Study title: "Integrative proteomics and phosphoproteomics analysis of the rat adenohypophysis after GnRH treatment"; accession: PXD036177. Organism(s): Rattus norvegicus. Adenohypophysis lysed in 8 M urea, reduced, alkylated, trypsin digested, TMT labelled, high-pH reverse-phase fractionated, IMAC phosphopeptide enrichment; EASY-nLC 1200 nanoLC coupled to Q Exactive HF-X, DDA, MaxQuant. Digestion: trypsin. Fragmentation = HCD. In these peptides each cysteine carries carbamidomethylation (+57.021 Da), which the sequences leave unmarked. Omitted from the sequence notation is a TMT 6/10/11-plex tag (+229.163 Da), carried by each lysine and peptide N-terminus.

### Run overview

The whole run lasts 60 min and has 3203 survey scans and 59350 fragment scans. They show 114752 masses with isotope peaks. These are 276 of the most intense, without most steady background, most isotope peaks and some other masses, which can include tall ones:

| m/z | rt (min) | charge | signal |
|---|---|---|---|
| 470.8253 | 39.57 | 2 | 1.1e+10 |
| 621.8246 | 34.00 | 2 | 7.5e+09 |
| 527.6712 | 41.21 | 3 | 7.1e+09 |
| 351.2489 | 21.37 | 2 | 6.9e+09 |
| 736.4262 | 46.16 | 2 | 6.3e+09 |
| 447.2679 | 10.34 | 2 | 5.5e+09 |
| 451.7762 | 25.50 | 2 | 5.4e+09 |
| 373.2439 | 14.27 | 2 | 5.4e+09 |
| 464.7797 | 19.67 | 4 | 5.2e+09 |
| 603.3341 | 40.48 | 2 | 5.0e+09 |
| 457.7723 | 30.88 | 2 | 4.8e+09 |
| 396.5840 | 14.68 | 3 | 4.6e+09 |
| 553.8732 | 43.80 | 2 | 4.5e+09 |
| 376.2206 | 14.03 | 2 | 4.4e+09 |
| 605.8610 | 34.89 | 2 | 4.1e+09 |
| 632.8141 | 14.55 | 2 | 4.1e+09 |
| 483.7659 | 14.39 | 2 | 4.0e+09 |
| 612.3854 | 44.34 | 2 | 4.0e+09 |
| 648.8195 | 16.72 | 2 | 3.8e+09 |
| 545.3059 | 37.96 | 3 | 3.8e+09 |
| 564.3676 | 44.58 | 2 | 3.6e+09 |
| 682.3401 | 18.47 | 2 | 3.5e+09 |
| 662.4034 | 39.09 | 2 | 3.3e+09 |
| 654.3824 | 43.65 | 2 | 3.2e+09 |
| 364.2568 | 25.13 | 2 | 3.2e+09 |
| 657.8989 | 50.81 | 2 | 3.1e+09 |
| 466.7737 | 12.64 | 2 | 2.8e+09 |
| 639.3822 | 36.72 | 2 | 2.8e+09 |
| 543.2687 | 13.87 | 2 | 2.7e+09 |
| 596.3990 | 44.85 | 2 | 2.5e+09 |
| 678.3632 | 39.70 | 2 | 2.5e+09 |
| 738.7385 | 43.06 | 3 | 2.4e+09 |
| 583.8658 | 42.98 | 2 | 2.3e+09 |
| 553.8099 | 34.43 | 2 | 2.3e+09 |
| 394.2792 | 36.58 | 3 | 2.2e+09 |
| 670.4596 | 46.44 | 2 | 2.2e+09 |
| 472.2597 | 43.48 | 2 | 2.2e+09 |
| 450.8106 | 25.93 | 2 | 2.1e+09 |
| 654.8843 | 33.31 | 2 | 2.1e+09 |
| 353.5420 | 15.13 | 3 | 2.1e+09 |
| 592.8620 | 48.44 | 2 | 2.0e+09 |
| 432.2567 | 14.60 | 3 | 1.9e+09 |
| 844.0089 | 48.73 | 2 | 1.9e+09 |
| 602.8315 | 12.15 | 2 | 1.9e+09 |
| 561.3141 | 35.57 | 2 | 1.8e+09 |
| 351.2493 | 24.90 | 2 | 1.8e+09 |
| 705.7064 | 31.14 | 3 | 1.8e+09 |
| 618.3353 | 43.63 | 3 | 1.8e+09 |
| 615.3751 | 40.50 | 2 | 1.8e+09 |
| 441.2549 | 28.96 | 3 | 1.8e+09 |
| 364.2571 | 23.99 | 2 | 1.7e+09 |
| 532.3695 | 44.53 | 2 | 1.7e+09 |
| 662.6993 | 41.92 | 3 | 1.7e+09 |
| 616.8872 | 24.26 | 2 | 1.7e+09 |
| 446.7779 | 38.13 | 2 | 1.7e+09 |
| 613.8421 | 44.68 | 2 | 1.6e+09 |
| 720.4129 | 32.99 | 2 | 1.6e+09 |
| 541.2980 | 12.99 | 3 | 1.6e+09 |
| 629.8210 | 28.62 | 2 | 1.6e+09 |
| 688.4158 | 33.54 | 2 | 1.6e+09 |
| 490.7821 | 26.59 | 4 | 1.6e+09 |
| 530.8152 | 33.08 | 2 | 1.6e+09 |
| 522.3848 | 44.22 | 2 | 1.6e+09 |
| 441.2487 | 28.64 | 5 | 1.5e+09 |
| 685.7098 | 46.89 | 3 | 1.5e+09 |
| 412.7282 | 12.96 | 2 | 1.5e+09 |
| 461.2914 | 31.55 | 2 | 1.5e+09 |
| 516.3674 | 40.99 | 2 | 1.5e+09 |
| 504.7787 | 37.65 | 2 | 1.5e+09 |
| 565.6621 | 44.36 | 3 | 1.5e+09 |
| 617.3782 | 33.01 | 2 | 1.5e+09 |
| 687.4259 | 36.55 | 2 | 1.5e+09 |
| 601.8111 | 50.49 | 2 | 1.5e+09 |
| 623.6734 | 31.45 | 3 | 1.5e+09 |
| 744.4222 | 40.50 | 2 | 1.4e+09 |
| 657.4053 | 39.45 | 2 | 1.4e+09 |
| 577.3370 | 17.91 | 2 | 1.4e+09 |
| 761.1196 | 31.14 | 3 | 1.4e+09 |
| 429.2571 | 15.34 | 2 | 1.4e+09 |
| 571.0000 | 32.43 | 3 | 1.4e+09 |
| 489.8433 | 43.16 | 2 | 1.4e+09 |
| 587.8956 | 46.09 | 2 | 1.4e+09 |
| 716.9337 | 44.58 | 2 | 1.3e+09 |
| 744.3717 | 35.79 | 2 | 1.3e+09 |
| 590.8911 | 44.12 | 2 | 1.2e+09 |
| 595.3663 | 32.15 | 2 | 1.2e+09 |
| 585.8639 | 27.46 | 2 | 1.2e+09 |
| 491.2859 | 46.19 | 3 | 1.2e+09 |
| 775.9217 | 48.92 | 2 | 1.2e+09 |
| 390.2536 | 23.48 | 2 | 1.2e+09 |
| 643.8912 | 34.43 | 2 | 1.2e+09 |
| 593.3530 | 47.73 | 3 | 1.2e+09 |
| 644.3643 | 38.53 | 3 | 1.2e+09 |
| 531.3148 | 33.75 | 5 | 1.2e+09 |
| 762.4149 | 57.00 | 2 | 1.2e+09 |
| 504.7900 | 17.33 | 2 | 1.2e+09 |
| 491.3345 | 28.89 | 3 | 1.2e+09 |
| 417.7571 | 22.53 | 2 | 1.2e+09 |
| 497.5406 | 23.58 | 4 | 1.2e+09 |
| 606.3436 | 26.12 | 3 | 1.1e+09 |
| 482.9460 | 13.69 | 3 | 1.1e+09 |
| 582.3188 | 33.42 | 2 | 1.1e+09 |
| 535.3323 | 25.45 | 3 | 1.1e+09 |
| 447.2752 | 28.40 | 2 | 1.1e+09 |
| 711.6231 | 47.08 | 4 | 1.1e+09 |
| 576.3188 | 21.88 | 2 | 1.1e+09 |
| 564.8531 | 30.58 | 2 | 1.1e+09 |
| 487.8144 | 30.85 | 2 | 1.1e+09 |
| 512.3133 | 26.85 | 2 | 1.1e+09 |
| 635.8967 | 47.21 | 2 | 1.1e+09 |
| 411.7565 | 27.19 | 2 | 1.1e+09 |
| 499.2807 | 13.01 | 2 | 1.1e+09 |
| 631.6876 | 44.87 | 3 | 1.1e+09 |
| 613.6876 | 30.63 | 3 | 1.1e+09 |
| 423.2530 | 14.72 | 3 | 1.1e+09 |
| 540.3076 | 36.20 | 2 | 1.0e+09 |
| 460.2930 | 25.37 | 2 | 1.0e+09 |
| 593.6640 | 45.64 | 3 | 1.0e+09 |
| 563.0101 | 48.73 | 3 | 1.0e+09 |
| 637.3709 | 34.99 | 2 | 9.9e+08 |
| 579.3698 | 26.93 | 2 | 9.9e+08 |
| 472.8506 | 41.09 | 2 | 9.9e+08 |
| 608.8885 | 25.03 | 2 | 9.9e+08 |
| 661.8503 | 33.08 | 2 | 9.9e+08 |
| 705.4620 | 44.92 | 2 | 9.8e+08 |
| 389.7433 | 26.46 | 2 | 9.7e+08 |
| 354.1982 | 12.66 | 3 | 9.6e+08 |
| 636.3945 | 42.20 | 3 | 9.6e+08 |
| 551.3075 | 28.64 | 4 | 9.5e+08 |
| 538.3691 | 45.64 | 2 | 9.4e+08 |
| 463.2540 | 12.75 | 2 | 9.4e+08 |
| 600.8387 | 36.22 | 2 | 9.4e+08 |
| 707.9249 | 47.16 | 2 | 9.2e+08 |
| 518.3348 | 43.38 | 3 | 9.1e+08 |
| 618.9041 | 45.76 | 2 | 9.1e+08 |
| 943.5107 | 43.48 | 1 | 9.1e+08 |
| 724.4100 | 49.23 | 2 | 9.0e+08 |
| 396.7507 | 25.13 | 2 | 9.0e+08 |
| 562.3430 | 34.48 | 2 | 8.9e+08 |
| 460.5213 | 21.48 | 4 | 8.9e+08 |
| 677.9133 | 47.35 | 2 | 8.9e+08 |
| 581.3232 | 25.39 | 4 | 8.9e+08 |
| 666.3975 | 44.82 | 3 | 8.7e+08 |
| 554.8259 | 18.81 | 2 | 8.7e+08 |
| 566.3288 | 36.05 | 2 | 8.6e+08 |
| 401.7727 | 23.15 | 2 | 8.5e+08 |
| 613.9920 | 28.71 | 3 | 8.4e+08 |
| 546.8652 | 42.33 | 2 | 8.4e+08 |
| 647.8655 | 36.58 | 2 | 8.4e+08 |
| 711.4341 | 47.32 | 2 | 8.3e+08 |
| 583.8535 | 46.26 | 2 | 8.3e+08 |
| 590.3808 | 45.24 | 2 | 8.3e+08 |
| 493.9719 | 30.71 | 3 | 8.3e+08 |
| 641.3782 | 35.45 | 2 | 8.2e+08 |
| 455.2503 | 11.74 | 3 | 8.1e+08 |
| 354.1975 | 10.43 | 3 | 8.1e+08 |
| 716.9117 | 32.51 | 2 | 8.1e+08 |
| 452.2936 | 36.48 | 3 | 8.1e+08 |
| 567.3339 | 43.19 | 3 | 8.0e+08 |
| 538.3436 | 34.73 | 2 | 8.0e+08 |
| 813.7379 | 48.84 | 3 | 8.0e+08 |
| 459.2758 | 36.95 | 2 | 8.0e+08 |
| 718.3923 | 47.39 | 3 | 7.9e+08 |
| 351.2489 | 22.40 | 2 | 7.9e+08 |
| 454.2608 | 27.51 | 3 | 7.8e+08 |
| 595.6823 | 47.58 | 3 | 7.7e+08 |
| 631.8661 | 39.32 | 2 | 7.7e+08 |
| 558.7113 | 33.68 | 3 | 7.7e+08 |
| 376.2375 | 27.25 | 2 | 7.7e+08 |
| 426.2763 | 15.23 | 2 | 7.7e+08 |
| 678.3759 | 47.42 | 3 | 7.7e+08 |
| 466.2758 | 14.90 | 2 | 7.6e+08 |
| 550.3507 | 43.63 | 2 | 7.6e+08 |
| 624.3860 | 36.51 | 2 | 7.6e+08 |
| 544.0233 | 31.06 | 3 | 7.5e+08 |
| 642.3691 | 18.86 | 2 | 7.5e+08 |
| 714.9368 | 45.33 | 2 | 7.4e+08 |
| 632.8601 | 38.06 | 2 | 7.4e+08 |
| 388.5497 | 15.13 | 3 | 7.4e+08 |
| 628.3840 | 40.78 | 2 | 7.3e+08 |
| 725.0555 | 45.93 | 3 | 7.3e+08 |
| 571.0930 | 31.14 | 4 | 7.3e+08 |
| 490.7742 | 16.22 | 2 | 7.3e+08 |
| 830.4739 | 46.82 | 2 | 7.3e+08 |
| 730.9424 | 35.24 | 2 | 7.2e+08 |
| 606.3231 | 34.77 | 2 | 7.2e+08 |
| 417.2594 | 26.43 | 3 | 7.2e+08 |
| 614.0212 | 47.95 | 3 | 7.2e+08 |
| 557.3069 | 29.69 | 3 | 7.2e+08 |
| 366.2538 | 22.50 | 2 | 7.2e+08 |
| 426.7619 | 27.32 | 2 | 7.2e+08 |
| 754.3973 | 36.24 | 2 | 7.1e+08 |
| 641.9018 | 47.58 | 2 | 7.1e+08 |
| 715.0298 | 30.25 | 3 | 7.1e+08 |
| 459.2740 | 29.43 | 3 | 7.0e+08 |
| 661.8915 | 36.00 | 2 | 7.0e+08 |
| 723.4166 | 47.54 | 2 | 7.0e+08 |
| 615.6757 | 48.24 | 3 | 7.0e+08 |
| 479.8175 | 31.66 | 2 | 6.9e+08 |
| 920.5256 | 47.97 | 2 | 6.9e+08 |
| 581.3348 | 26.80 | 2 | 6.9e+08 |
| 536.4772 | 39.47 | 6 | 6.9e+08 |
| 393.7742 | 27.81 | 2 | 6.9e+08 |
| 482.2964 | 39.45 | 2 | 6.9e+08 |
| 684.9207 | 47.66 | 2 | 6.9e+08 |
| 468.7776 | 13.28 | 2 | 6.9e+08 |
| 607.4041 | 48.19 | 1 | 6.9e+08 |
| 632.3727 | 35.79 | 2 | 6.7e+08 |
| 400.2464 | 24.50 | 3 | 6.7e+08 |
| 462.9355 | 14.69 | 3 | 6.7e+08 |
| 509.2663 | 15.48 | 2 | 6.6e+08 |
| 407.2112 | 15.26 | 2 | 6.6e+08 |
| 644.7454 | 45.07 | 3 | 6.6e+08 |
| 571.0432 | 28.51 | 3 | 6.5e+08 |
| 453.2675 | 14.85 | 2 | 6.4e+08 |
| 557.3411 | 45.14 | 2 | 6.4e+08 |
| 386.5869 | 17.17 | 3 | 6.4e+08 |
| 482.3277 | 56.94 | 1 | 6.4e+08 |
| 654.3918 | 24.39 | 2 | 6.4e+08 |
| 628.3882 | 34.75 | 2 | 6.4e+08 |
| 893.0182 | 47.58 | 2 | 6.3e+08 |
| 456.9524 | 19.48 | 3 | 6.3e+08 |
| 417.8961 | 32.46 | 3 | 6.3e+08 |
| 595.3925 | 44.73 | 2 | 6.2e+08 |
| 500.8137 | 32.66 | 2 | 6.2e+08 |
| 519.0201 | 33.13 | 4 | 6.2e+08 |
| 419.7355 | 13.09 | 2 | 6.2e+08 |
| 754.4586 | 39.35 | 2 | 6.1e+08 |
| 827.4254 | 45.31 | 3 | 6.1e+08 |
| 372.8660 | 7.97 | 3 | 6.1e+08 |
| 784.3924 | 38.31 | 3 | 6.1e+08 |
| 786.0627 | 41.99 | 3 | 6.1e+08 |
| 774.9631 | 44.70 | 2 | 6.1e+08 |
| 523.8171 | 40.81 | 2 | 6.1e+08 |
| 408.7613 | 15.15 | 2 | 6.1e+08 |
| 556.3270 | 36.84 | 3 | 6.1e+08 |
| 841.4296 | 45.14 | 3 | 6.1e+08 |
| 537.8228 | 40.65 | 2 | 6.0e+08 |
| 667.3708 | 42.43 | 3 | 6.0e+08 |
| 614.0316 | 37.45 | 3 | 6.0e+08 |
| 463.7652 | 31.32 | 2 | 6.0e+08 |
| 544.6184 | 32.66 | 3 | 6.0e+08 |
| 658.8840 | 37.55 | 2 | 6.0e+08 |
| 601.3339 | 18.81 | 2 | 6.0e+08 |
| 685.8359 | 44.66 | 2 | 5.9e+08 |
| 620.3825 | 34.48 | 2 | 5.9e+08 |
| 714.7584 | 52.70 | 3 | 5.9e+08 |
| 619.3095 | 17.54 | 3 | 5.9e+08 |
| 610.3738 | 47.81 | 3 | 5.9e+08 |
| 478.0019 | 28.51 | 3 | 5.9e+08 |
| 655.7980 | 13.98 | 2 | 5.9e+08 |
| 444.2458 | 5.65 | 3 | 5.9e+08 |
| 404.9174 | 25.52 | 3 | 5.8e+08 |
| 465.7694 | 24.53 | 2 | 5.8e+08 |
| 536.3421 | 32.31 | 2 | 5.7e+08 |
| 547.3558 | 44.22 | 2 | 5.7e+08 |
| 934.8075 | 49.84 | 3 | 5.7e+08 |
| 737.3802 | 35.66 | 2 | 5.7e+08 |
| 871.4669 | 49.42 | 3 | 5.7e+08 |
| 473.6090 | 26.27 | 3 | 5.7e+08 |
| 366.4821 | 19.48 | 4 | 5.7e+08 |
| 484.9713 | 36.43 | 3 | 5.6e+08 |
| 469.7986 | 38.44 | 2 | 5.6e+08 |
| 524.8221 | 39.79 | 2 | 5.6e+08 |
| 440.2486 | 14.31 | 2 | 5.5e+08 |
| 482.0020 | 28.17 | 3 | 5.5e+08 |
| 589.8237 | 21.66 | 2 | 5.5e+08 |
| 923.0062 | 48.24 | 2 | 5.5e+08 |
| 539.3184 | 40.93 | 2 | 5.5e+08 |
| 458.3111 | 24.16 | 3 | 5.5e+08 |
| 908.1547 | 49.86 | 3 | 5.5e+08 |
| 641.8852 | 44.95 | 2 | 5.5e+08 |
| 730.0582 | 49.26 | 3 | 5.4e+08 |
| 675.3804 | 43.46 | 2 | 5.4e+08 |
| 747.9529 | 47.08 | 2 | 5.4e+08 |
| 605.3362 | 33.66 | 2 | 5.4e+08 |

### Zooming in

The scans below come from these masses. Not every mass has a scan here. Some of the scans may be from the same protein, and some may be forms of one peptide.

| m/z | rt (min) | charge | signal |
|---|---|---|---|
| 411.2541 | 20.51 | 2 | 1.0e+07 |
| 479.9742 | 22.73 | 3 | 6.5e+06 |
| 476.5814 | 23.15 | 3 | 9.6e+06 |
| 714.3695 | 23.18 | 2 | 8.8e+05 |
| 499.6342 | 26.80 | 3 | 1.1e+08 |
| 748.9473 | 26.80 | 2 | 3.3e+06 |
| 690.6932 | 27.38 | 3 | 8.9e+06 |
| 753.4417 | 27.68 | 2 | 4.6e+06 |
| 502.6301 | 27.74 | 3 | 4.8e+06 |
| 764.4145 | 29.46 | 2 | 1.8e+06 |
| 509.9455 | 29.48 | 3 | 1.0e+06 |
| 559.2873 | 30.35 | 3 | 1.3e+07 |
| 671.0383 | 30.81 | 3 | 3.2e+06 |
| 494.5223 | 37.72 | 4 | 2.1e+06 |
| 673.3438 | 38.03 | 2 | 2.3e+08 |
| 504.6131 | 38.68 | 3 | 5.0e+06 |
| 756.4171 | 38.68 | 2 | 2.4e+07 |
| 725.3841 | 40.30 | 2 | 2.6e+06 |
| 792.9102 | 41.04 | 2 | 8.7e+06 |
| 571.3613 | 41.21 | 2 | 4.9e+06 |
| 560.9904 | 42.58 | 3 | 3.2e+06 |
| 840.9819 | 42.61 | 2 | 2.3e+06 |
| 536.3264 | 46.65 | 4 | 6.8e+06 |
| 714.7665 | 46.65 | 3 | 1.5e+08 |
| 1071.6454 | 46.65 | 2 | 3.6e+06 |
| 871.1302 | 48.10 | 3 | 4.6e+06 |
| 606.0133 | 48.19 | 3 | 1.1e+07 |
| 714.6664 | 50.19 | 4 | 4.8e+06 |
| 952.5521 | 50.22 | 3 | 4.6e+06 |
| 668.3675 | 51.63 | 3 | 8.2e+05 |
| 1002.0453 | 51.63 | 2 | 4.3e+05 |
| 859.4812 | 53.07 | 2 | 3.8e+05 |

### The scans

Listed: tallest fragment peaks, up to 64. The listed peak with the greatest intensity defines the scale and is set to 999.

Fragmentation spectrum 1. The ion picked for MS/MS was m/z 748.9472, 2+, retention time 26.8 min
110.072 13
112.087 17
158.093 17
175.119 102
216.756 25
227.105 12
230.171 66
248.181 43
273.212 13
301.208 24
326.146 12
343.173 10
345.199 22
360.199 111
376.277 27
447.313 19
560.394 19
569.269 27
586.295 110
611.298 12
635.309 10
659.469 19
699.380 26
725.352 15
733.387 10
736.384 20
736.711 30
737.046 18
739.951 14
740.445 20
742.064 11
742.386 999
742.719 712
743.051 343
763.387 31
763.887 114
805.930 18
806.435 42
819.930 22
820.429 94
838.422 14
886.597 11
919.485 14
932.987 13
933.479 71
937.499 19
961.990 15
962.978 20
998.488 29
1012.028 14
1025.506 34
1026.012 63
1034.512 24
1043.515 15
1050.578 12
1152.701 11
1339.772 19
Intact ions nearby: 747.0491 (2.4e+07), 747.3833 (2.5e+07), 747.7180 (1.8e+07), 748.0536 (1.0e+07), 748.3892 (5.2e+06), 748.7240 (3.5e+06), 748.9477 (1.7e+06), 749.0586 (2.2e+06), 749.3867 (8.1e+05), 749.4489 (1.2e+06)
Peptide: DHENIVIAK (confidence 0.90)
From: Protein disulfide-isomerase (P4hb, P04785)
Interpreted peaks: 376.28 [y1], 447.31 [y2], 560.39 [y3], 659.47 [y4], 886.60 [y6], 1152.70 [y8], 345.20 [b1], 611.30 [b3], 725.35 [b4], 838.42 [b5], 937.50 [b6], 1050.58 [b7], 820.43 [b5-H2O], 919.49 [b6-H2O], 739.95 [precursor-H2O++], 740.45 [precursor-NH3++], 110.07 [Imm-H], 230.17 [intact tag]

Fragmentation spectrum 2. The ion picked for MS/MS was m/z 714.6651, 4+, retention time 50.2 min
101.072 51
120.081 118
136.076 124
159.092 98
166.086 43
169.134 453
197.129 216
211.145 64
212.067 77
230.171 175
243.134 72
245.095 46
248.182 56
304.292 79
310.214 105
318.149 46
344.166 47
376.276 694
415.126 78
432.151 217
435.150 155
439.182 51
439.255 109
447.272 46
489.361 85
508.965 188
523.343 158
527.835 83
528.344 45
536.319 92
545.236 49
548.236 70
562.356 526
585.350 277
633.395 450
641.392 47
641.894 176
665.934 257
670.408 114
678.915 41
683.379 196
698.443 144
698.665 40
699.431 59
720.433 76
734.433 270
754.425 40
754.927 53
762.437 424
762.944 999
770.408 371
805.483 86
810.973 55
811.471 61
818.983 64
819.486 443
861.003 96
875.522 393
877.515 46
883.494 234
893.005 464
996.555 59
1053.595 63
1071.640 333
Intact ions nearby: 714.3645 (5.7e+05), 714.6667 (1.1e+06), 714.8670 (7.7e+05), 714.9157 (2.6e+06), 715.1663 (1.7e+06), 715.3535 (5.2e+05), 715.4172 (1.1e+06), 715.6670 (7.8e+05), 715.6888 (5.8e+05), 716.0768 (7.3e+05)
Peptide: AKPALDDLGQGLM(ox)PVLEAWK (confidence 0.99)
From: Apolipoprotein A-I (Apoa1, P04639)
Interpreted peaks: 376.28 [y1], 562.36 [y2], 633.40 [y3], 762.44 [y4], 875.52 [y5], 1071.64 [y7], 536.32 [y7++], 527.84 [b6++], 585.35 [b7++], 641.89 [b8++], 670.41 [b9++], 734.43 [b10++], 762.94 [b11++], 819.49 [b12++], 893.01 [b13++], 754.43 [b11-NH3++], 810.97 [b12-NH3++], 698.67 [precursor-CH4SO++++], 169.13 [internal PV-CO], 197.13 [internal PV], 243.13 [internal LE], 245.10 [internal M(ox)P], 310.21 [internal PVL], 318.15 [internal GLM(ox)], 344.17 [internal M(ox)PV], 439.26 [internal PVLE], 101.07 [Imm-Q], 159.09 [Imm-W], 230.17 [intact tag], 754.93 [b11-NH3++ isotope], 811.47 [b12-NH3++ isotope]

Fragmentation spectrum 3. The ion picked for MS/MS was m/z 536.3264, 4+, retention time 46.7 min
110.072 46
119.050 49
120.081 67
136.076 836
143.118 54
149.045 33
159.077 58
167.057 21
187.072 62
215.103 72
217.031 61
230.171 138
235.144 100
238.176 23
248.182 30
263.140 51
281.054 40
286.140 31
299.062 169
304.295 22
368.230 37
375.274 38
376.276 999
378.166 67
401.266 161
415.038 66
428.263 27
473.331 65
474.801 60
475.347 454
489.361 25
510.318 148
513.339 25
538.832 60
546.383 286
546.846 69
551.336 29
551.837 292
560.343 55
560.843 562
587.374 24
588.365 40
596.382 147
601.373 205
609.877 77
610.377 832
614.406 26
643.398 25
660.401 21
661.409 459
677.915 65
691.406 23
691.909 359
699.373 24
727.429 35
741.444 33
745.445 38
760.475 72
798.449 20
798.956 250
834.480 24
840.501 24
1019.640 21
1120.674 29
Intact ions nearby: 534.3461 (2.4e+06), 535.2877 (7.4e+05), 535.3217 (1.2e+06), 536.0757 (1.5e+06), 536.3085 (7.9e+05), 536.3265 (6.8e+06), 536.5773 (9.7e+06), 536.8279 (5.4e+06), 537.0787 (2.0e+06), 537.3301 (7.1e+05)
Peptide: VKDFATVYVDAVK (confidence 0.99)
From: Apolipoprotein A-I (Apoa1, P04639)
Interpreted peaks: 376.28 [y1], 475.35 [y2], 238.18 [y2++], 546.38 [y3], 661.41 [y4], 760.48 [y5], 401.27 [b3++], 474.80 [b4++], 510.32 [b5++], 1120.67 [b6], 560.84 [b6++], 610.38 [b7++], 691.91 [b8++], 741.44 [b9++], 798.96 [b10++], 834.48 [b11++], 643.40 [y4-H2O], 551.84 [b6-H2O++], 601.37 [b7-H2O++], 159.08 [internal DA-CO], 187.07 [internal DA], 215.10 [internal VD], 235.14 [internal VY-CO], 263.14 [internal VY], 286.14 [internal VDA], 378.17 [internal YVD], 120.08 [Imm-F], 136.08 [Imm-Y], 230.17 [intact tag]

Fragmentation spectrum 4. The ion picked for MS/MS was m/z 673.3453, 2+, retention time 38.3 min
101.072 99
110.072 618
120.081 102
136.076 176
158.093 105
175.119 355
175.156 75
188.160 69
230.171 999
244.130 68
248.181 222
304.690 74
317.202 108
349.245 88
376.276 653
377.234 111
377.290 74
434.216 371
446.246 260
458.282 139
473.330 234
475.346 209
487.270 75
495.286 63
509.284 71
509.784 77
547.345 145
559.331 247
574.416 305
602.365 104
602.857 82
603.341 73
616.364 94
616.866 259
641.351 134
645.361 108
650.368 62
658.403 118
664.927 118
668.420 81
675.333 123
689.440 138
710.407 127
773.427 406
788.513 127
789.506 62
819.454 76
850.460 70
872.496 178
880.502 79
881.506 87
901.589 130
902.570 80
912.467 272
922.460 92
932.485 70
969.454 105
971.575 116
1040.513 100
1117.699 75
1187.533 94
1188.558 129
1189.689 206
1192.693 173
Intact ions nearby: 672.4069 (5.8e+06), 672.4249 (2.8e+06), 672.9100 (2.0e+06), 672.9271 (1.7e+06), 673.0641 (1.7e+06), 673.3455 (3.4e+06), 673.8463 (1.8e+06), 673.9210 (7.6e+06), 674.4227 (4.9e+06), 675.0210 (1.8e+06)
Peptide: FGLYSDQMR (confidence 0.99)
From: Apolipoprotein A-I (Apoa1, P04639)
Interpreted peaks: 175.12 [y1], 434.22 [y3], 969.45 [y8], 377.23 [b1], 547.35 [b3], 710.41 [b4], 912.47 [b6], 1040.51 [b7], 158.09 [y1-NH3], 349.25 [a1], 101.07 [Imm-Q], 120.08 [Imm-F], 136.08 [Imm-Y], 230.17 [intact tag]
Probably co-isolated: SEIVDVVK (2+), giving 376.28 [y1], 446.25 [b2], 475.35 [y2], 559.33 [b3], 574.42 [y3], 689.44 [y4], 773.43 [b5], 788.51 [y5], 872.50 [b6], 901.59 [y6]

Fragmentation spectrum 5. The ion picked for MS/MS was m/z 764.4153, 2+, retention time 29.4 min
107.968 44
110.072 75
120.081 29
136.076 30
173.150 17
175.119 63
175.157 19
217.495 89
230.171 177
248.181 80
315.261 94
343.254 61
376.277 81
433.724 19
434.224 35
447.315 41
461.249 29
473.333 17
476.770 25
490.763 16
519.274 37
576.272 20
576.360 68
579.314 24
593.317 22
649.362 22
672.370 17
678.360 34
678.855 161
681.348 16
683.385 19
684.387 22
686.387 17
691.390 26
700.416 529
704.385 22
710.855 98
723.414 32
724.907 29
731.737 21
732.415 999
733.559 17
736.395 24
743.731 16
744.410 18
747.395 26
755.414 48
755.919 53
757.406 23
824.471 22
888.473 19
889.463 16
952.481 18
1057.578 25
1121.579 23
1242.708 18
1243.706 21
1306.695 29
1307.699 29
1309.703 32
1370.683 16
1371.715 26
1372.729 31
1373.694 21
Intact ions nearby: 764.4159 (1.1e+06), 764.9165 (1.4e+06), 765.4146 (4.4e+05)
Peptide: IM(ox)SM(ox)IDEAK (confidence 0.90)
From: Apolipoprotein A-I (Apoa1, P04639)
Interpreted peaks: 376.28 [y1], 447.32 [y2], 576.36 [y3], 691.39 [y4], 343.25 [b1], 952.48 [b6], 1121.58 [y8-CH4SO], 888.47 [b6-CH4SO], 315.26 [a1], 732.42 [precursor-CH4SO++], 755.41 [precursor-H2O++], 230.17 [intact tag], 755.92 [precursor-H2O++ isotope]

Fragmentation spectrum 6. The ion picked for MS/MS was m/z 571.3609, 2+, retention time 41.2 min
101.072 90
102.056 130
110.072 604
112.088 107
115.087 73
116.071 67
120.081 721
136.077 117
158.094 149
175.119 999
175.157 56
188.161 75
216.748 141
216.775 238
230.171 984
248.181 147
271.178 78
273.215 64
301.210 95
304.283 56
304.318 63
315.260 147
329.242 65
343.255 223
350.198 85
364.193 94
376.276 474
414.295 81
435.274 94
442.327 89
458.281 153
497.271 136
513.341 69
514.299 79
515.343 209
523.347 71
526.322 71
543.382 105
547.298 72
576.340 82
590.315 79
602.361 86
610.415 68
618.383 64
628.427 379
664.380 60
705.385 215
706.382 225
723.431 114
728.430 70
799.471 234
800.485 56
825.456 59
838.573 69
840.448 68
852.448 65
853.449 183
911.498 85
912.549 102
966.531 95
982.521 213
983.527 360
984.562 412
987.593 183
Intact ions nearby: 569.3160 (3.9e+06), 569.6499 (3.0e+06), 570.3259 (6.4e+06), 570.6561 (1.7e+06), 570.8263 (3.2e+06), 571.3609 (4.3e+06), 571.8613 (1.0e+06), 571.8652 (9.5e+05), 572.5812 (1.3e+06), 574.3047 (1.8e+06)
Peptide: LATLPLER (confidence 0.99)
From: RCG19957 (Mfsd4b4, A6KIH2)
Interpreted peaks: 175.12 [y1], 514.30 [y4], 728.43 [y6], 799.47 [y7], 343.26 [b1], 414.30 [b2], 515.34 [b3], 628.43 [b4], 838.57 [b6], 158.09 [y1-NH3], 497.27 [y4-NH3], 610.42 [b4-H2O], 315.26 [a1], 102.06 [Imm-E], 112.09 [Imm-R-NH3], 230.17 [intact tag]
Probably co-isolated: AFQEFIR (2+), giving 435.27 [y3], 576.34 [b3], 705.39 [b4], 852.45 [b5]

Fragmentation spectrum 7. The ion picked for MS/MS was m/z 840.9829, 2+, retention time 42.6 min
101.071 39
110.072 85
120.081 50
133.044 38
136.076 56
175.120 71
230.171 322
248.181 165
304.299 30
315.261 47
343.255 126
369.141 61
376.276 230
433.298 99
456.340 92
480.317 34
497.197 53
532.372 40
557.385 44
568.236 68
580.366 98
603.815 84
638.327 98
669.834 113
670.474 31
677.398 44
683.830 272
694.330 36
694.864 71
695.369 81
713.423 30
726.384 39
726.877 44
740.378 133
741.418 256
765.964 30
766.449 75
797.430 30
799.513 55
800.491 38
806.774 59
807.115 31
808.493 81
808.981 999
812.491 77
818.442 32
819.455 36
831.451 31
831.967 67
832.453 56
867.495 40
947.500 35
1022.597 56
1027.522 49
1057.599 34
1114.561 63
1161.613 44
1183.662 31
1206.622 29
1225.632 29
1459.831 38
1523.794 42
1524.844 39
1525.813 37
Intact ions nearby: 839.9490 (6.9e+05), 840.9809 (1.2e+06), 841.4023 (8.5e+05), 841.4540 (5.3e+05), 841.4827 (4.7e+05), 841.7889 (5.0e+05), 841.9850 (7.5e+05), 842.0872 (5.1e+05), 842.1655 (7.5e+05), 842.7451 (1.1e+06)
Peptide: LITLEEEM(ox)TK (confidence 0.90)
From: Protein disulfide-isomerase (P4hb, P04785)
Interpreted peaks: 376.28 [y1], 1225.63 [y8], 343.26 [b1], 456.34 [b2], 557.39 [b3], 670.47 [b4], 799.51 [b5], 1057.60 [b7], 818.44 [y5-CH4SO], 315.26 [a1], 808.98 [precursor-CH4SO++], 831.97 [precursor-H2O++], 230.17 [intact tag]

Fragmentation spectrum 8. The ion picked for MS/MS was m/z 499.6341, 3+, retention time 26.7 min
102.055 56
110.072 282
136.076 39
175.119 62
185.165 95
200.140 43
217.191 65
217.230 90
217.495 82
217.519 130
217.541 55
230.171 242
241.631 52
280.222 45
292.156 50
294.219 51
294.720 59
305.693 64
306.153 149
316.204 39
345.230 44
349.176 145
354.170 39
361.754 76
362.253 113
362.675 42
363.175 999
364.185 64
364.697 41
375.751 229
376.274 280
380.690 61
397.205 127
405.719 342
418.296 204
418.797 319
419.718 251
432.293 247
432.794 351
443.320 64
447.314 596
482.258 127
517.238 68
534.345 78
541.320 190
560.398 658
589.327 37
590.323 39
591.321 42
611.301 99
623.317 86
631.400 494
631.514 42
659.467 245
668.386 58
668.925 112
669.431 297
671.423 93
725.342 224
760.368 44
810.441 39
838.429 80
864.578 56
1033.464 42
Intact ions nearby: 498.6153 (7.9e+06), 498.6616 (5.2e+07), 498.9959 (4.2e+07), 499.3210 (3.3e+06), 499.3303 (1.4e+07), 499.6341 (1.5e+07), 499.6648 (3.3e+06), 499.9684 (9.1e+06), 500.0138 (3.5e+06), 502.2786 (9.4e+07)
Same neutral mass as scan 1, in a different charge state and at about the same time. Recurring here: scan 1's b3, b4, b5, y1, y2, y3 and y4.
Peptide: DHENIVIAK (confidence 0.99)
From: Protein disulfide-isomerase (P4hb, P04785)
Interpreted peaks: 376.27 [y1], 447.31 [y2], 560.40 [y3], 659.47 [y4], 482.26 [b2], 241.63 [b2++], 611.30 [b3], 306.15 [b3++], 725.34 [b4], 363.18 [b4++], 838.43 [b5], 419.72 [b5++], 354.17 [b4-H2O++], 102.06 [Imm-E], 110.07 [Imm-H], 230.17 [intact tag]

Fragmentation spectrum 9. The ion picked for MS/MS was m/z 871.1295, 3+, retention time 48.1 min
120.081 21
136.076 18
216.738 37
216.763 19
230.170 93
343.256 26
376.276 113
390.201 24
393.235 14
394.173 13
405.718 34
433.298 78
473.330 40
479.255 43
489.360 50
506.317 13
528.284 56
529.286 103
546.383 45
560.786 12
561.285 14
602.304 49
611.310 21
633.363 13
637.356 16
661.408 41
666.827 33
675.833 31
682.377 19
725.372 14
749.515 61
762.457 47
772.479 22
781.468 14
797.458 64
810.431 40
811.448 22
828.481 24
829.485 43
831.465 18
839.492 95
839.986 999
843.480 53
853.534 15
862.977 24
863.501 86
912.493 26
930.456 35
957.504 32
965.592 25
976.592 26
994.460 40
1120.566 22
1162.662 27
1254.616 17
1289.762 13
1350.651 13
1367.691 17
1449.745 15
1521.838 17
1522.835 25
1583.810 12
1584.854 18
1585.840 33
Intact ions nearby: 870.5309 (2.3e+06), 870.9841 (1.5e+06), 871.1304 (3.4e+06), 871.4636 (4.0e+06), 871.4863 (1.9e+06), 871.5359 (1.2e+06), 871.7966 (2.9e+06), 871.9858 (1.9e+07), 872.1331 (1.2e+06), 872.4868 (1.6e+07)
Peptide: HTDVQFYTEVGEITTDLGK (confidence 0.99)
From: FACT complex subunit (Supt16h, D4A4J0)
Interpreted peaks: 376.28 [y1], 433.30 [y2], 546.38 [y3], 661.41 [y4], 762.46 [y5], 863.50 [y6], 976.59 [y7], 1162.66 [y9], 682.38 [b4], 810.43 [b5], 405.72 [b5++], 957.50 [b6], 479.26 [b6++], 1120.57 [b7], 560.79 [b7++], 611.31 [b8++], 1350.65 [b9], 675.83 [b9++], 1449.75 [b10], 725.37 [b10++], 602.30 [b8-H2O++], 666.83 [b9-H2O++], 120.08 [Imm-F], 136.08 [Imm-Y], 230.17 [intact tag], 561.29 [b7++ isotope]
Probably co-isolated: CM(ox)QLTDFILK (2+), giving 489.36 [y2], 749.52 [y4], 965.59 [y6], 994.46 [b6], 1254.62 [b8], 1367.69 [b9]

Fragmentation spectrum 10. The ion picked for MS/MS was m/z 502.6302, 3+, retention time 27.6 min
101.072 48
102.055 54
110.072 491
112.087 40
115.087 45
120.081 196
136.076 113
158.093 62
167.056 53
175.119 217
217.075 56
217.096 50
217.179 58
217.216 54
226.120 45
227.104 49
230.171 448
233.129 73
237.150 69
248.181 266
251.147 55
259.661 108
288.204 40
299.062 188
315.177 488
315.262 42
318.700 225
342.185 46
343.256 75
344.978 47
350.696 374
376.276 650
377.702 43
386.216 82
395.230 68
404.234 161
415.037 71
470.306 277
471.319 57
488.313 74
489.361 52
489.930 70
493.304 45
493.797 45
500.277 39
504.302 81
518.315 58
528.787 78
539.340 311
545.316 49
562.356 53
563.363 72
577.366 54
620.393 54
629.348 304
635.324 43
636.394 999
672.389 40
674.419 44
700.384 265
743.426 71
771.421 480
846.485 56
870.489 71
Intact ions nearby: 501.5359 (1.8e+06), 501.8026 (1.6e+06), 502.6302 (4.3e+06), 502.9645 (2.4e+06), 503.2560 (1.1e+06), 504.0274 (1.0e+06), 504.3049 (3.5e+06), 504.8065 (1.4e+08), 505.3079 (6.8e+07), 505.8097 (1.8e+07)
Peptide: SSPQAAVPYK (confidence 0.99)
From: Activity-dependent neuroprotector homeobox protein (Adnp, Q9JKL8)
Interpreted peaks: 376.28 [y1], 539.34 [y2], 636.39 [y3], 318.70 [y3++], 404.23 [b2], 629.35 [b4], 700.38 [b5], 771.42 [b6], 870.49 [b7], 672.39 [a5], 743.43 [a6], 101.07 [Imm-Q], 136.08 [Imm-Y], 230.17 [intact tag]

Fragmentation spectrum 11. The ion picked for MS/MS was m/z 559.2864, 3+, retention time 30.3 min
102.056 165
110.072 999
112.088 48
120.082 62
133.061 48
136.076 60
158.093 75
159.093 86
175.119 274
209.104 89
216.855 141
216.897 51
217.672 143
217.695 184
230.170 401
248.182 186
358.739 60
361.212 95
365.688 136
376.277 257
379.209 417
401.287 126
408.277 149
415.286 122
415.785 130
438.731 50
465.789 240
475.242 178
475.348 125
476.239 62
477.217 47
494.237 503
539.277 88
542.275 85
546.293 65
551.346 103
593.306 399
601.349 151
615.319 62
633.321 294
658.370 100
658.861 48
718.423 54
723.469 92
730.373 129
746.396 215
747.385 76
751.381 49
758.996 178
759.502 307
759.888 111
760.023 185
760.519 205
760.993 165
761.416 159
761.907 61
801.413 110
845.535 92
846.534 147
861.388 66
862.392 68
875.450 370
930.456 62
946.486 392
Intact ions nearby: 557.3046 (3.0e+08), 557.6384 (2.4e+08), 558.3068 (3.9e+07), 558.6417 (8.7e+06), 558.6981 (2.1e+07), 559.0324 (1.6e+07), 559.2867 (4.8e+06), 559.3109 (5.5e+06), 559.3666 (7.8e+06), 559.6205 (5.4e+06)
Peptide: MQGSLEAHVN(deam)GFR (confidence 0.99)
From: FACT complex subunit (Supt16h, D4A4J0)
Interpreted peaks: 175.12 [y1], 379.21 [y3], 494.24 [y4], 593.31 [y5], 730.37 [y6], 365.69 [y6++], 801.41 [y7], 930.46 [y8], 361.21 [b1], 546.29 [b3], 633.32 [b4], 746.40 [b5], 875.45 [b6], 946.49 [b7], 542.28 [b8++], 751.38 [b12++], 158.09 [y1-NH3], 477.22 [y4-NH3], 615.32 [b4-H2O], 209.10 [internal AH], 102.06 [Imm-E], 110.07 [Imm-H], 112.09 [Imm-R-NH3], 120.08 [Imm-F], 230.17 [intact tag]

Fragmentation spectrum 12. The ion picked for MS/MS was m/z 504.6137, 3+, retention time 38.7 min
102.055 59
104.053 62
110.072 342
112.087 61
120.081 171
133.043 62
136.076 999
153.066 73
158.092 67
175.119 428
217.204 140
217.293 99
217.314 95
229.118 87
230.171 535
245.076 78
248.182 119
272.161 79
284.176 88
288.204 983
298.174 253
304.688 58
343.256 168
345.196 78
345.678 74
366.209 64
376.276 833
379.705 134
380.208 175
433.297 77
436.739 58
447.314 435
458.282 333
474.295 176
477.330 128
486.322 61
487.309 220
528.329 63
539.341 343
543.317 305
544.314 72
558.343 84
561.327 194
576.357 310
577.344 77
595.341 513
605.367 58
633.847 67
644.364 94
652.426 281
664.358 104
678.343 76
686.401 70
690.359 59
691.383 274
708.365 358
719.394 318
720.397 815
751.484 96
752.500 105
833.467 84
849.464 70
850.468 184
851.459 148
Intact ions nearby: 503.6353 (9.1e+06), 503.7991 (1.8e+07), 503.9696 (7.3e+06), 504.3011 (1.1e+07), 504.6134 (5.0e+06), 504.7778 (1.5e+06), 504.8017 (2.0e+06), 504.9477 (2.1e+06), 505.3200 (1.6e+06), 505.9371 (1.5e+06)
Relative to scan 5, the neutral mass is about 16.00 Da lighter. Recurring here: that scan's b1, y1, y2, y3 and y4.
Peptide: IMSM(ox)IDEAK (confidence 0.99)
From: Apolipoprotein A-I (Apoa1, P04639)
Interpreted peaks: 376.28 [y1], 447.31 [y2], 576.36 [y3], 691.38 [y4], 343.26 [b1], 474.30 [b2], 561.33 [b3], 708.37 [b4], 558.34 [y3-H2O], 543.32 [b3-H2O], 644.36 [b4-CH4SO], 690.36 [b4-H2O], 102.06 [Imm-E], 104.05 [Imm-M], 230.17 [intact tag]

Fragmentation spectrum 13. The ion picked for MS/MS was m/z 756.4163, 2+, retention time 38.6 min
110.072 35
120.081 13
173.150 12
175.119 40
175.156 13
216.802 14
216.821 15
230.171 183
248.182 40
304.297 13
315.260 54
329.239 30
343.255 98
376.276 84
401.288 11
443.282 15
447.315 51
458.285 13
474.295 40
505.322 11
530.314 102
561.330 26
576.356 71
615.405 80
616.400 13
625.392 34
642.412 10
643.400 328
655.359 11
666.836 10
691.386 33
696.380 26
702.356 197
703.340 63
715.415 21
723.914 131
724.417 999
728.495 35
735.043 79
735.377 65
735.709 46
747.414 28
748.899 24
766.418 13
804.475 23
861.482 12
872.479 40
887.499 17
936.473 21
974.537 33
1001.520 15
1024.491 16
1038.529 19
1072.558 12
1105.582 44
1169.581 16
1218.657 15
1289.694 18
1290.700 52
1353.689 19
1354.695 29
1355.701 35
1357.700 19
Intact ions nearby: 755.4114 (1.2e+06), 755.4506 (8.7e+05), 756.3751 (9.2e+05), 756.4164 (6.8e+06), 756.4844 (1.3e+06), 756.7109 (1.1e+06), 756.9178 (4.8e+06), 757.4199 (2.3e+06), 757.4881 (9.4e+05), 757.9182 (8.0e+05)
The same neutral mass as scan 12, at another charge and at about the same time. Shared peaks include scan 12's b1, b2, b3, y1, y2, y3 and y4.
Peptide: IMSM(ox)IDEAK (confidence 0.99)
From: Apolipoprotein A-I (Apoa1, P04639)
Interpreted peaks: 376.28 [y1], 447.32 [y2], 576.36 [y3], 691.39 [y4], 804.48 [y5], 1038.53 [y7], 1169.58 [y8], 343.26 [b1], 474.30 [b2], 561.33 [b3], 936.47 [b6], 974.54 [y7-CH4SO], 1105.58 [y8-CH4SO], 872.48 [b6-CH4SO], 1001.52 [b7-CH4SO], 1072.56 [b8-CH4SO], 315.26 [a1], 724.42 [precursor-CH4SO++], 747.41 [precursor-H2O++], 230.17 [intact tag]

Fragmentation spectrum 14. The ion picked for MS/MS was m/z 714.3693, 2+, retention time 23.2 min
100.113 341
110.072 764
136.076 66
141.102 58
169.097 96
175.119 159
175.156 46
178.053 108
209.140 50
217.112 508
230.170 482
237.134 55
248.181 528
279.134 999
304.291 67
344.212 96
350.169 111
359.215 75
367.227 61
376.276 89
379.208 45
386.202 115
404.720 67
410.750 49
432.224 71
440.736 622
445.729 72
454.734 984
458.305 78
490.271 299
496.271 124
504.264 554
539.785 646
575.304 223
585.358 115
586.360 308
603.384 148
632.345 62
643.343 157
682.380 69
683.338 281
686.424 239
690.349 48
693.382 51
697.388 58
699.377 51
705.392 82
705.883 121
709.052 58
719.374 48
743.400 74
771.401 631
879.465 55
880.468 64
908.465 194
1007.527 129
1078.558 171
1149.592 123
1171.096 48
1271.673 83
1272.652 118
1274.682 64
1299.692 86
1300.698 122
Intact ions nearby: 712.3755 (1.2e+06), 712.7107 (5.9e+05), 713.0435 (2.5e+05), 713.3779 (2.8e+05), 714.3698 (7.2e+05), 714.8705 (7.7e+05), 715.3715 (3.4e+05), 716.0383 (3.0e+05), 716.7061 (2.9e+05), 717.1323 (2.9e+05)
Peptide: EHFQHVAAPY (confidence 0.99)
From: Activity-dependent neuroprotector homeobox protein (Adnp, Q9JKL8)
Interpreted peaks: 279.13 [y2], 350.17 [y3], 359.22 [b1], 496.27 [b2], 643.34 [b3], 771.40 [b4], 908.47 [b5], 454.73 [b5++], 1007.53 [b6], 504.26 [b6++], 1078.56 [b7], 539.79 [b7++], 1149.59 [b8], 575.30 [b8++], 445.73 [b5-H2O++], 743.40 [a4], 880.47 [a5], 141.10 [internal AP-CO], 169.10 [internal AP], 209.14 [internal HV-CO], 237.13 [internal HV], 379.21 [internal HVAA], 110.07 [Imm-H], 136.08 [Imm-Y], 230.17 [intact tag]

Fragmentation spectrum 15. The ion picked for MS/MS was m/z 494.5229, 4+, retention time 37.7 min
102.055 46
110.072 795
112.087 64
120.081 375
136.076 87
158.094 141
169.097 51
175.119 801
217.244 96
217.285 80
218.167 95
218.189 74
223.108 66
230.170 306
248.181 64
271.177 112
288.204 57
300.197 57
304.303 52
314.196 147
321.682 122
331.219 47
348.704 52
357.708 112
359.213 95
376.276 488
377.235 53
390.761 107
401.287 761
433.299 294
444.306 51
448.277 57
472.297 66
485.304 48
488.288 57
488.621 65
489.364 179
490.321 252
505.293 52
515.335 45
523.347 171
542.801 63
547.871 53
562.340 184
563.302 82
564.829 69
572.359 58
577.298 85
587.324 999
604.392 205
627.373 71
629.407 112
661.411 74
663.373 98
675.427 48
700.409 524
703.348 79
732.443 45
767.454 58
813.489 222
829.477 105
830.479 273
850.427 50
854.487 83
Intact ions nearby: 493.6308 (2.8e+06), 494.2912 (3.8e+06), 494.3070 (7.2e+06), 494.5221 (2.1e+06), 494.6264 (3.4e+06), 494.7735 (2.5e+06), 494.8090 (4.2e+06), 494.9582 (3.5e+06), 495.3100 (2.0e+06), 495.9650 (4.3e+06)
Peptide: ITQFCHHFLEGK (confidence 0.99)
From: Protein disulfide-isomerase (P4hb, P04785)
Interpreted peaks: 376.28 [y1], 433.30 [y2], 562.34 [y3], 675.43 [y4], 444.31 [b2], 572.36 [b3], 577.30 [b7++], 102.06 [Imm-E], 110.07 [Imm-H], 120.08 [Imm-F], 230.17 [intact tag]

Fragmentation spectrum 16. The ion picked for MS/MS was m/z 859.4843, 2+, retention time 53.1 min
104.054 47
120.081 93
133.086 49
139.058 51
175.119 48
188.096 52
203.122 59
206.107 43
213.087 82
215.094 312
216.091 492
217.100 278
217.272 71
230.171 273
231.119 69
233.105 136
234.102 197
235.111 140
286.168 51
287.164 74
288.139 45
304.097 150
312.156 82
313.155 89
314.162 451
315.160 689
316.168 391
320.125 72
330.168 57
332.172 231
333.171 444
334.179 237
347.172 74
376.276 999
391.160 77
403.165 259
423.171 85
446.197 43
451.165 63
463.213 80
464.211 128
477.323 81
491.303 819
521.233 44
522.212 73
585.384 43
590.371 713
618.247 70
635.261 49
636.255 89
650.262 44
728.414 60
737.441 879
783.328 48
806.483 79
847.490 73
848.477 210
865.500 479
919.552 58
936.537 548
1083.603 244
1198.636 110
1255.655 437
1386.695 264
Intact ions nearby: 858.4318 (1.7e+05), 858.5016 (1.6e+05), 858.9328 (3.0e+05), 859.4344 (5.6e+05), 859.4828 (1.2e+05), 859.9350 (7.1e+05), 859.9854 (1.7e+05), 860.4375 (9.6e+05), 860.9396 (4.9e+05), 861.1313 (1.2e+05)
Peptide: unassigned

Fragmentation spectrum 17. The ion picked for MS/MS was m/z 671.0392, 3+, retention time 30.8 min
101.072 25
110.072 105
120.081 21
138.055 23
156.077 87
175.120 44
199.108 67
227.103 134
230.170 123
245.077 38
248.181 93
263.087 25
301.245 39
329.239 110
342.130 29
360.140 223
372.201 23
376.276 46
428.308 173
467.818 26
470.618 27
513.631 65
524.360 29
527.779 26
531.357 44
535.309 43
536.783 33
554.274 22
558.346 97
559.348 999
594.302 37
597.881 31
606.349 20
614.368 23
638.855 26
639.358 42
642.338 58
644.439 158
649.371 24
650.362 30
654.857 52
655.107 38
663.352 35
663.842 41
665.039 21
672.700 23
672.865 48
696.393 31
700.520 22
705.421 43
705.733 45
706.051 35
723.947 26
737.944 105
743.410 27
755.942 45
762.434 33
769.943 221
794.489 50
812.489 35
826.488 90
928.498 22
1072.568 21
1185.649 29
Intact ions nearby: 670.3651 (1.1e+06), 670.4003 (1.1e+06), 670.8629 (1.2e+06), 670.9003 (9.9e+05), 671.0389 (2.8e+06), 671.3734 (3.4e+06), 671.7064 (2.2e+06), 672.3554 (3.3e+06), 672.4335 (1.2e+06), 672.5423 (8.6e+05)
Peptide: IKPHLM(ox)SQELPED (confidence 0.99)
From: Protein disulfide-isomerase (P4hb, P04785)
Interpreted peaks: 263.09 [y2], 360.14 [y3], 700.52 [b2], 467.82 [b4++], 524.36 [b5++], 597.88 [b6++], 705.42 [b8++], 769.94 [b9++], 826.49 [b10++], 245.08 [y2-H2O], 342.13 [y3-H2O], 665.04 [precursor-H2O+++], 101.07 [Imm-Q], 110.07 [Imm-H], 230.17 [intact tag]

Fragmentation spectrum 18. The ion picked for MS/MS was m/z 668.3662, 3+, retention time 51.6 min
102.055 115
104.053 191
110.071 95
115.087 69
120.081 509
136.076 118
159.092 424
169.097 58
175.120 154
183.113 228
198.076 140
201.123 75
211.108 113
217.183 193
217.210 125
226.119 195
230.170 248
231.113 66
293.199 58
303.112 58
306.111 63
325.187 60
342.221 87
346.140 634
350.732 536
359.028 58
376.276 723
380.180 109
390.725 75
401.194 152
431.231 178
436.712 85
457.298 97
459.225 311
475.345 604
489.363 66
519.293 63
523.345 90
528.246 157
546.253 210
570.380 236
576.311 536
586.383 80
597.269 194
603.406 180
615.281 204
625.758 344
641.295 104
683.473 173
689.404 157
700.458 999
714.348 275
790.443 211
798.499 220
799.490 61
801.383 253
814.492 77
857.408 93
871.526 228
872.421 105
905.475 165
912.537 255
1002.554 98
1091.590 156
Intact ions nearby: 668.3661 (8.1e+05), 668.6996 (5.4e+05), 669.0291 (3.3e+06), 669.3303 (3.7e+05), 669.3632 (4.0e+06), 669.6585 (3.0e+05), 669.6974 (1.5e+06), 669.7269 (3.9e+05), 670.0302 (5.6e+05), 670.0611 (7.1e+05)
Peptide: LNLLDNWDTLGSTVGR (confidence 0.99)
From: Apolipoprotein A-I (Apoa1, P04639)
Interpreted peaks: 175.12 [y1], 519.29 [y5], 576.31 [y6], 689.40 [y7], 790.44 [y8], 905.48 [y9], 457.30 [b2], 570.38 [b3], 683.47 [b4], 798.50 [b5], 912.54 [b6], 159.09 [Imm-W], 230.17 [intact tag]

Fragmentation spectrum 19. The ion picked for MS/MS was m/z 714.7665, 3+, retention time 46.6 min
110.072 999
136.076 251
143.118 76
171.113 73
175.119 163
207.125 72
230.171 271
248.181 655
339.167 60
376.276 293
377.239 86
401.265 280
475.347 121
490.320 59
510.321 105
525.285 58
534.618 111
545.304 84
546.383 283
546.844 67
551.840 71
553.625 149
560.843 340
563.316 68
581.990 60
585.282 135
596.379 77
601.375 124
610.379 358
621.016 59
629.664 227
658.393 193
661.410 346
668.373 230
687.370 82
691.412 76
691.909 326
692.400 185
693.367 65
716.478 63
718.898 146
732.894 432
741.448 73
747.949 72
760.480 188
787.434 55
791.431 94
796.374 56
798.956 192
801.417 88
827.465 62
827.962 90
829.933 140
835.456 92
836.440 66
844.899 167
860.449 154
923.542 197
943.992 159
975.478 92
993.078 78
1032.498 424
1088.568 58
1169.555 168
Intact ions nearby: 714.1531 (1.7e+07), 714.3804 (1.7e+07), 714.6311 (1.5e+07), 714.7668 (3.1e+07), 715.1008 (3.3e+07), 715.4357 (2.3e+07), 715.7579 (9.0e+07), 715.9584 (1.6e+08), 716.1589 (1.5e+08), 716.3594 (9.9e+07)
The same neutral mass as scan 3, at another charge and at about the same time. Shared peaks include scan 3's b8++, b9++, b10++, y1, y2, y3, y4 and y5.
Peptide: VKDFATVYVDAVK (confidence 0.99)
From: Apolipoprotein A-I (Apoa1, P04639)
Interpreted peaks: 376.28 [y1], 475.35 [y2], 546.38 [y3], 661.41 [y4], 760.48 [y5], 923.54 [y6], 401.27 [b3++], 510.32 [b5++], 560.84 [b6++], 610.38 [b7++], 691.91 [b8++], 741.45 [b9++], 798.96 [b10++], 551.84 [b6-H2O++], 601.38 [b7-H2O++], 136.08 [Imm-Y], 230.17 [intact tag]

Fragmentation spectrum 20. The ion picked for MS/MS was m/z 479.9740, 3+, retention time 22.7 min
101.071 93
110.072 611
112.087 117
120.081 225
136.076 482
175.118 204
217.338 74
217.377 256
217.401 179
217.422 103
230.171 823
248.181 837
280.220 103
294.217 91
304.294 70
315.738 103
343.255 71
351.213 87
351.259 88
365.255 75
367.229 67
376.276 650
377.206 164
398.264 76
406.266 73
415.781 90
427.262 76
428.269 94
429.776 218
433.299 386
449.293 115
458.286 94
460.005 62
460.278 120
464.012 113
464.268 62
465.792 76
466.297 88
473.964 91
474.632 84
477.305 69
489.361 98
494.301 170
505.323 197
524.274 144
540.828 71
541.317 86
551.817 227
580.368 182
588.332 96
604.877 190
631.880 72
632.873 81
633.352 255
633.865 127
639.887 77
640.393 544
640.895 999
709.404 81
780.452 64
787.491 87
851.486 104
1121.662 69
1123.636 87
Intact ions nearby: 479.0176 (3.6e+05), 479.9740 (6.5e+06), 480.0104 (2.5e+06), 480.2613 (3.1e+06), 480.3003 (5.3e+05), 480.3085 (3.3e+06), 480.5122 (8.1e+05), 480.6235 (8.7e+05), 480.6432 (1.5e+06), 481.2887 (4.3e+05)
Peptide: KAAEGFK (confidence 0.99)
From: Protein disulfide-isomerase (P4hb, P04785)
Interpreted peaks: 376.28 [y1], 580.37 [y3], 709.40 [y4], 780.45 [y5], 851.49 [y6], 294.22 [b1++], 365.26 [b3++], 429.78 [b4++], 458.29 [b5++], 473.96 [precursor-H2O+++], 120.08 [Imm-F], 230.17 [intact tag]

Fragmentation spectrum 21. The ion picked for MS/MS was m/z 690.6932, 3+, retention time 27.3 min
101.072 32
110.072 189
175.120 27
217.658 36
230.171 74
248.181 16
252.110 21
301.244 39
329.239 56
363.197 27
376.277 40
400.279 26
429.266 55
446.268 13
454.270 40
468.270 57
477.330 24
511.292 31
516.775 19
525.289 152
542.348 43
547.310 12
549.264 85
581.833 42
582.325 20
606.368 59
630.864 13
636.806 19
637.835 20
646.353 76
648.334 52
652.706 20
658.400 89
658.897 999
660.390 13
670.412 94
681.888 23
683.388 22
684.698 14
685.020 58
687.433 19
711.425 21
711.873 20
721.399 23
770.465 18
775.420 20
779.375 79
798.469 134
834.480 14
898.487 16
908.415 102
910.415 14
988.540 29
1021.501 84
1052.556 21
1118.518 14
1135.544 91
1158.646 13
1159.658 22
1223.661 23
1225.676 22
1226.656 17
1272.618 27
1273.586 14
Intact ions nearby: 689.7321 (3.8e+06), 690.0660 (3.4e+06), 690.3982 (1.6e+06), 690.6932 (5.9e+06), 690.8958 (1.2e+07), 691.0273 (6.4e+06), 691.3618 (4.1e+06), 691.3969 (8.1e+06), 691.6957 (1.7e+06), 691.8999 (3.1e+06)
Peptide: AQLQQHNLEMVGESTR (confidence 0.99)
From: Upstream stimulatory factor 2 (Usf2, Q63665)
Interpreted peaks: 175.12 [y1], 363.20 [y3], 549.26 [y5], 648.33 [y6], 779.38 [y7], 908.42 [y8], 1021.50 [y9], 1135.54 [y10], 636.81 [y11++], 429.27 [b2], 542.35 [b3], 670.41 [b4], 798.47 [b5], 468.27 [b6++], 525.29 [b7++], 581.83 [b8++], 646.35 [b9++], 711.87 [b10++], 1118.52 [y10-NH3], 516.78 [b7-NH3++], 637.84 [b9-NH3++], 684.70 [precursor-H2O+++], 685.02 [precursor-NH3+++], 252.11 [internal HN], 101.07 [Imm-Q], 110.07 [Imm-H], 230.17 [intact tag]
Probably co-isolated: VAM(ox)IDETK (2+), giving 376.28 [y1], 400.28 [b2], 547.31 [b3], 606.37 [y3], 721.40 [y4], 775.42 [b5], 834.48 [y5], 1052.56 [y7]

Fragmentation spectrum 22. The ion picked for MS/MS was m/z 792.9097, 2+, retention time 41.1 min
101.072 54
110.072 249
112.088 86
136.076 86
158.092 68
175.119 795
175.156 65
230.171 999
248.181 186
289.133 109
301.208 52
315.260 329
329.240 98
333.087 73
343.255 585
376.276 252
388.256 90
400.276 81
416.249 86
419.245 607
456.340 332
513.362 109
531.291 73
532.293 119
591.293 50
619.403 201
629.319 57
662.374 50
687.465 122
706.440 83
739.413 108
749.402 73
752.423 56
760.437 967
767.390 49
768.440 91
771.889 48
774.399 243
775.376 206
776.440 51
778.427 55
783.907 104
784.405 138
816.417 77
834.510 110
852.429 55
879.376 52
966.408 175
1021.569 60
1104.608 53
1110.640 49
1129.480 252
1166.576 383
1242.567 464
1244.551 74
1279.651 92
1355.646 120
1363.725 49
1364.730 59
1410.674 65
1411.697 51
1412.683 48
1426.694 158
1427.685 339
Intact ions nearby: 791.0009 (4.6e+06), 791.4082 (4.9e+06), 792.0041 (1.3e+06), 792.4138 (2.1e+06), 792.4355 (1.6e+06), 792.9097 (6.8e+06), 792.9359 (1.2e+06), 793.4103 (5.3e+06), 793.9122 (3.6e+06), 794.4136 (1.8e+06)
Peptide: ILYSQCGDLMR (confidence 0.99)
From: Myosin light chain 6B like 1 (Myl6bl1, D3ZHA7)
Interpreted peaks: 175.12 [y1], 419.25 [y3], 591.29 [y5], 879.38 [y7], 966.41 [y8], 1129.48 [y9], 1242.57 [y10], 343.26 [b1], 456.34 [b2], 619.40 [b3], 706.44 [b4], 1166.58 [b8], 1279.65 [b9], 158.09 [y1-NH3], 289.13 [y2-NH3], 315.26 [a1], 783.91 [precursor-H2O++], 333.09 [internal CGD], 101.07 [Imm-Q], 112.09 [Imm-R-NH3], 136.08 [Imm-Y], 230.17 [intact tag], 784.41 [precursor-H2O++ isotope]

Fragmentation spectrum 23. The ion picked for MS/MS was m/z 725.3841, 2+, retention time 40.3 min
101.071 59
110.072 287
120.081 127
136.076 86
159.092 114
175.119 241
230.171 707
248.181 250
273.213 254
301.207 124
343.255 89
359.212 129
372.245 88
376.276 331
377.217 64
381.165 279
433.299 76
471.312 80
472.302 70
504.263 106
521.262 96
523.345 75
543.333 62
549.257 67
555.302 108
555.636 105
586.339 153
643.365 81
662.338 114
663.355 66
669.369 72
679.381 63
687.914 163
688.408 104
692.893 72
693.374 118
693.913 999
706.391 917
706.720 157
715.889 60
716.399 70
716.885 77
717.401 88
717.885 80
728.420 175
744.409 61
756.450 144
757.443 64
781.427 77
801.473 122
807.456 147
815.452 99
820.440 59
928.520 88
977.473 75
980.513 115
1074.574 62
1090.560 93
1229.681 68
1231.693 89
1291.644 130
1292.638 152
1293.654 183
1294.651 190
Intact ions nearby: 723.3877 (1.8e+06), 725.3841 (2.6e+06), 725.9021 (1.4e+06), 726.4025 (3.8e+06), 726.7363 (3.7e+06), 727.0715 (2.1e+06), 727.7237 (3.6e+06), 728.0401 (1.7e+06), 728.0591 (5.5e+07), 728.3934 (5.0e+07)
Peptide: ELASNALCWR at M+1 (confidence 0.85)
From: von Willebrand factor A domain containing 2 (Vwa2, A0ABK0LED2)
Interpreted peaks: 175.12 [y1], 977.47 [y8], 1090.56 [y9], 359.21 [b1], 472.30 [b2], 543.33 [b3], 744.41 [b5], 815.45 [b6], 928.52 [b7], 159.09 [Imm-W], 230.17 [intact tag]

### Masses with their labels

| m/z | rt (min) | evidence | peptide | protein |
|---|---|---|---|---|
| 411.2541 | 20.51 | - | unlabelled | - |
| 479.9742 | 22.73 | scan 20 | KAAEGFK | P4hb |
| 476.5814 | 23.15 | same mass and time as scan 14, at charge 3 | EHFQHVAAPY | Adnp |
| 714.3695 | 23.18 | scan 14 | EHFQHVAAPY | Adnp |
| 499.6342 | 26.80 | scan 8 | DHENIVIAK | P4hb |
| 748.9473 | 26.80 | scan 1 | DHENIVIAK | P4hb |
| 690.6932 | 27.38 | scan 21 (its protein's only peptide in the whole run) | AQLQQHNLEMVGESTR | Usf2 (rests on one peptide) |
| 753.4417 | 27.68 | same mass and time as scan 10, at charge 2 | SSPQAAVPYK | Adnp |
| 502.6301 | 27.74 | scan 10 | SSPQAAVPYK | Adnp |
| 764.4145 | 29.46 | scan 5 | IM(ox)SM(ox)IDEAK | Apoa1 |
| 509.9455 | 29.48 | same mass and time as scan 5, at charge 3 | IM(ox)SM(ox)IDEAK | Apoa1 |
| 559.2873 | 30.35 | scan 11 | MQGSLEAHVN(deam)GFR | Supt16h |
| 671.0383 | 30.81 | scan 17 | IKPHLM(ox)SQELPED | P4hb |
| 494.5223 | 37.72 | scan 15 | ITQFCHHFLEGK | P4hb |
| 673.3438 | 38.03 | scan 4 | FGLYSDQMR | Apoa1 |
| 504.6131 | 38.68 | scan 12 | IMSM(ox)IDEAK | Apoa1 |
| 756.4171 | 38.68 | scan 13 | IMSM(ox)IDEAK | Apoa1 |
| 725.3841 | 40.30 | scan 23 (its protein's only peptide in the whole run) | ELASNALCWR at M+1 | Vwa2 (rests on one peptide) |
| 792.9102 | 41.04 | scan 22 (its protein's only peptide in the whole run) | ILYSQCGDLMR | Myl6bl1 (rests on one peptide) |
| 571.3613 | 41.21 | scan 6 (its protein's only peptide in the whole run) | LATLPLER | Mfsd4b4 (rests on one peptide) |
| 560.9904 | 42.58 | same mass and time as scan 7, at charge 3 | LITLEEEM(ox)TK | P4hb |
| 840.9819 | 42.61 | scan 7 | LITLEEEM(ox)TK | P4hb |
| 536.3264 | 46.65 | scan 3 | VKDFATVYVDAVK | Apoa1 |
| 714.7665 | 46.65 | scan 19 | VKDFATVYVDAVK | Apoa1 |
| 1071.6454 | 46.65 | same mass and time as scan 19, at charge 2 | VKDFATVYVDAVK | Apoa1 |
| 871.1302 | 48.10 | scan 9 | HTDVQFYTEVGEITTDLGK | Supt16h |
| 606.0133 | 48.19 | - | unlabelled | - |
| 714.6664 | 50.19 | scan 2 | AKPALDDLGQGLM(ox)PVLEAWK | Apoa1 |
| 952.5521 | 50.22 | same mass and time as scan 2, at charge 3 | AKPALDDLGQGLM(ox)PVLEAWK | Apoa1 |
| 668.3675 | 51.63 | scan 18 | LNLLDNWDTLGSTVGR | Apoa1 |
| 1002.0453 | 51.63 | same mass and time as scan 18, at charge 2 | LNLLDNWDTLGSTVGR | Apoa1 |
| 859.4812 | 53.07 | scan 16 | unlabelled | - |

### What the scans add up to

- Scans 1, 7, 8, 15, 17 and 20: 5 peptides of Protein disulfide-isomerase (P4hb, P04785). These scans cover residues 279-285, 319-328, 341-365 and 418-426 of its 509 residues.
- Scans 2, 3, 4, 5, 12, 13, 18 and 19: 5 peptides of Apolipoprotein A-I (Apoa1, P04639). These scans cover residues 34-46, 67-82, 182-190, 224-243 and 246-254 of its 259 residues.
- Scans 9 and 11: 2 peptides of FACT complex subunit (Supt16h, D4A4J0). These scans cover residues 676-688 and 735-753 of its 1047 residues.
- Scans 10 and 14: 2 peptides of Activity-dependent neuroprotector homeobox protein (Adnp, Q9JKL8). These scans cover residues 187-196 and 607-616 of its 1103 residues.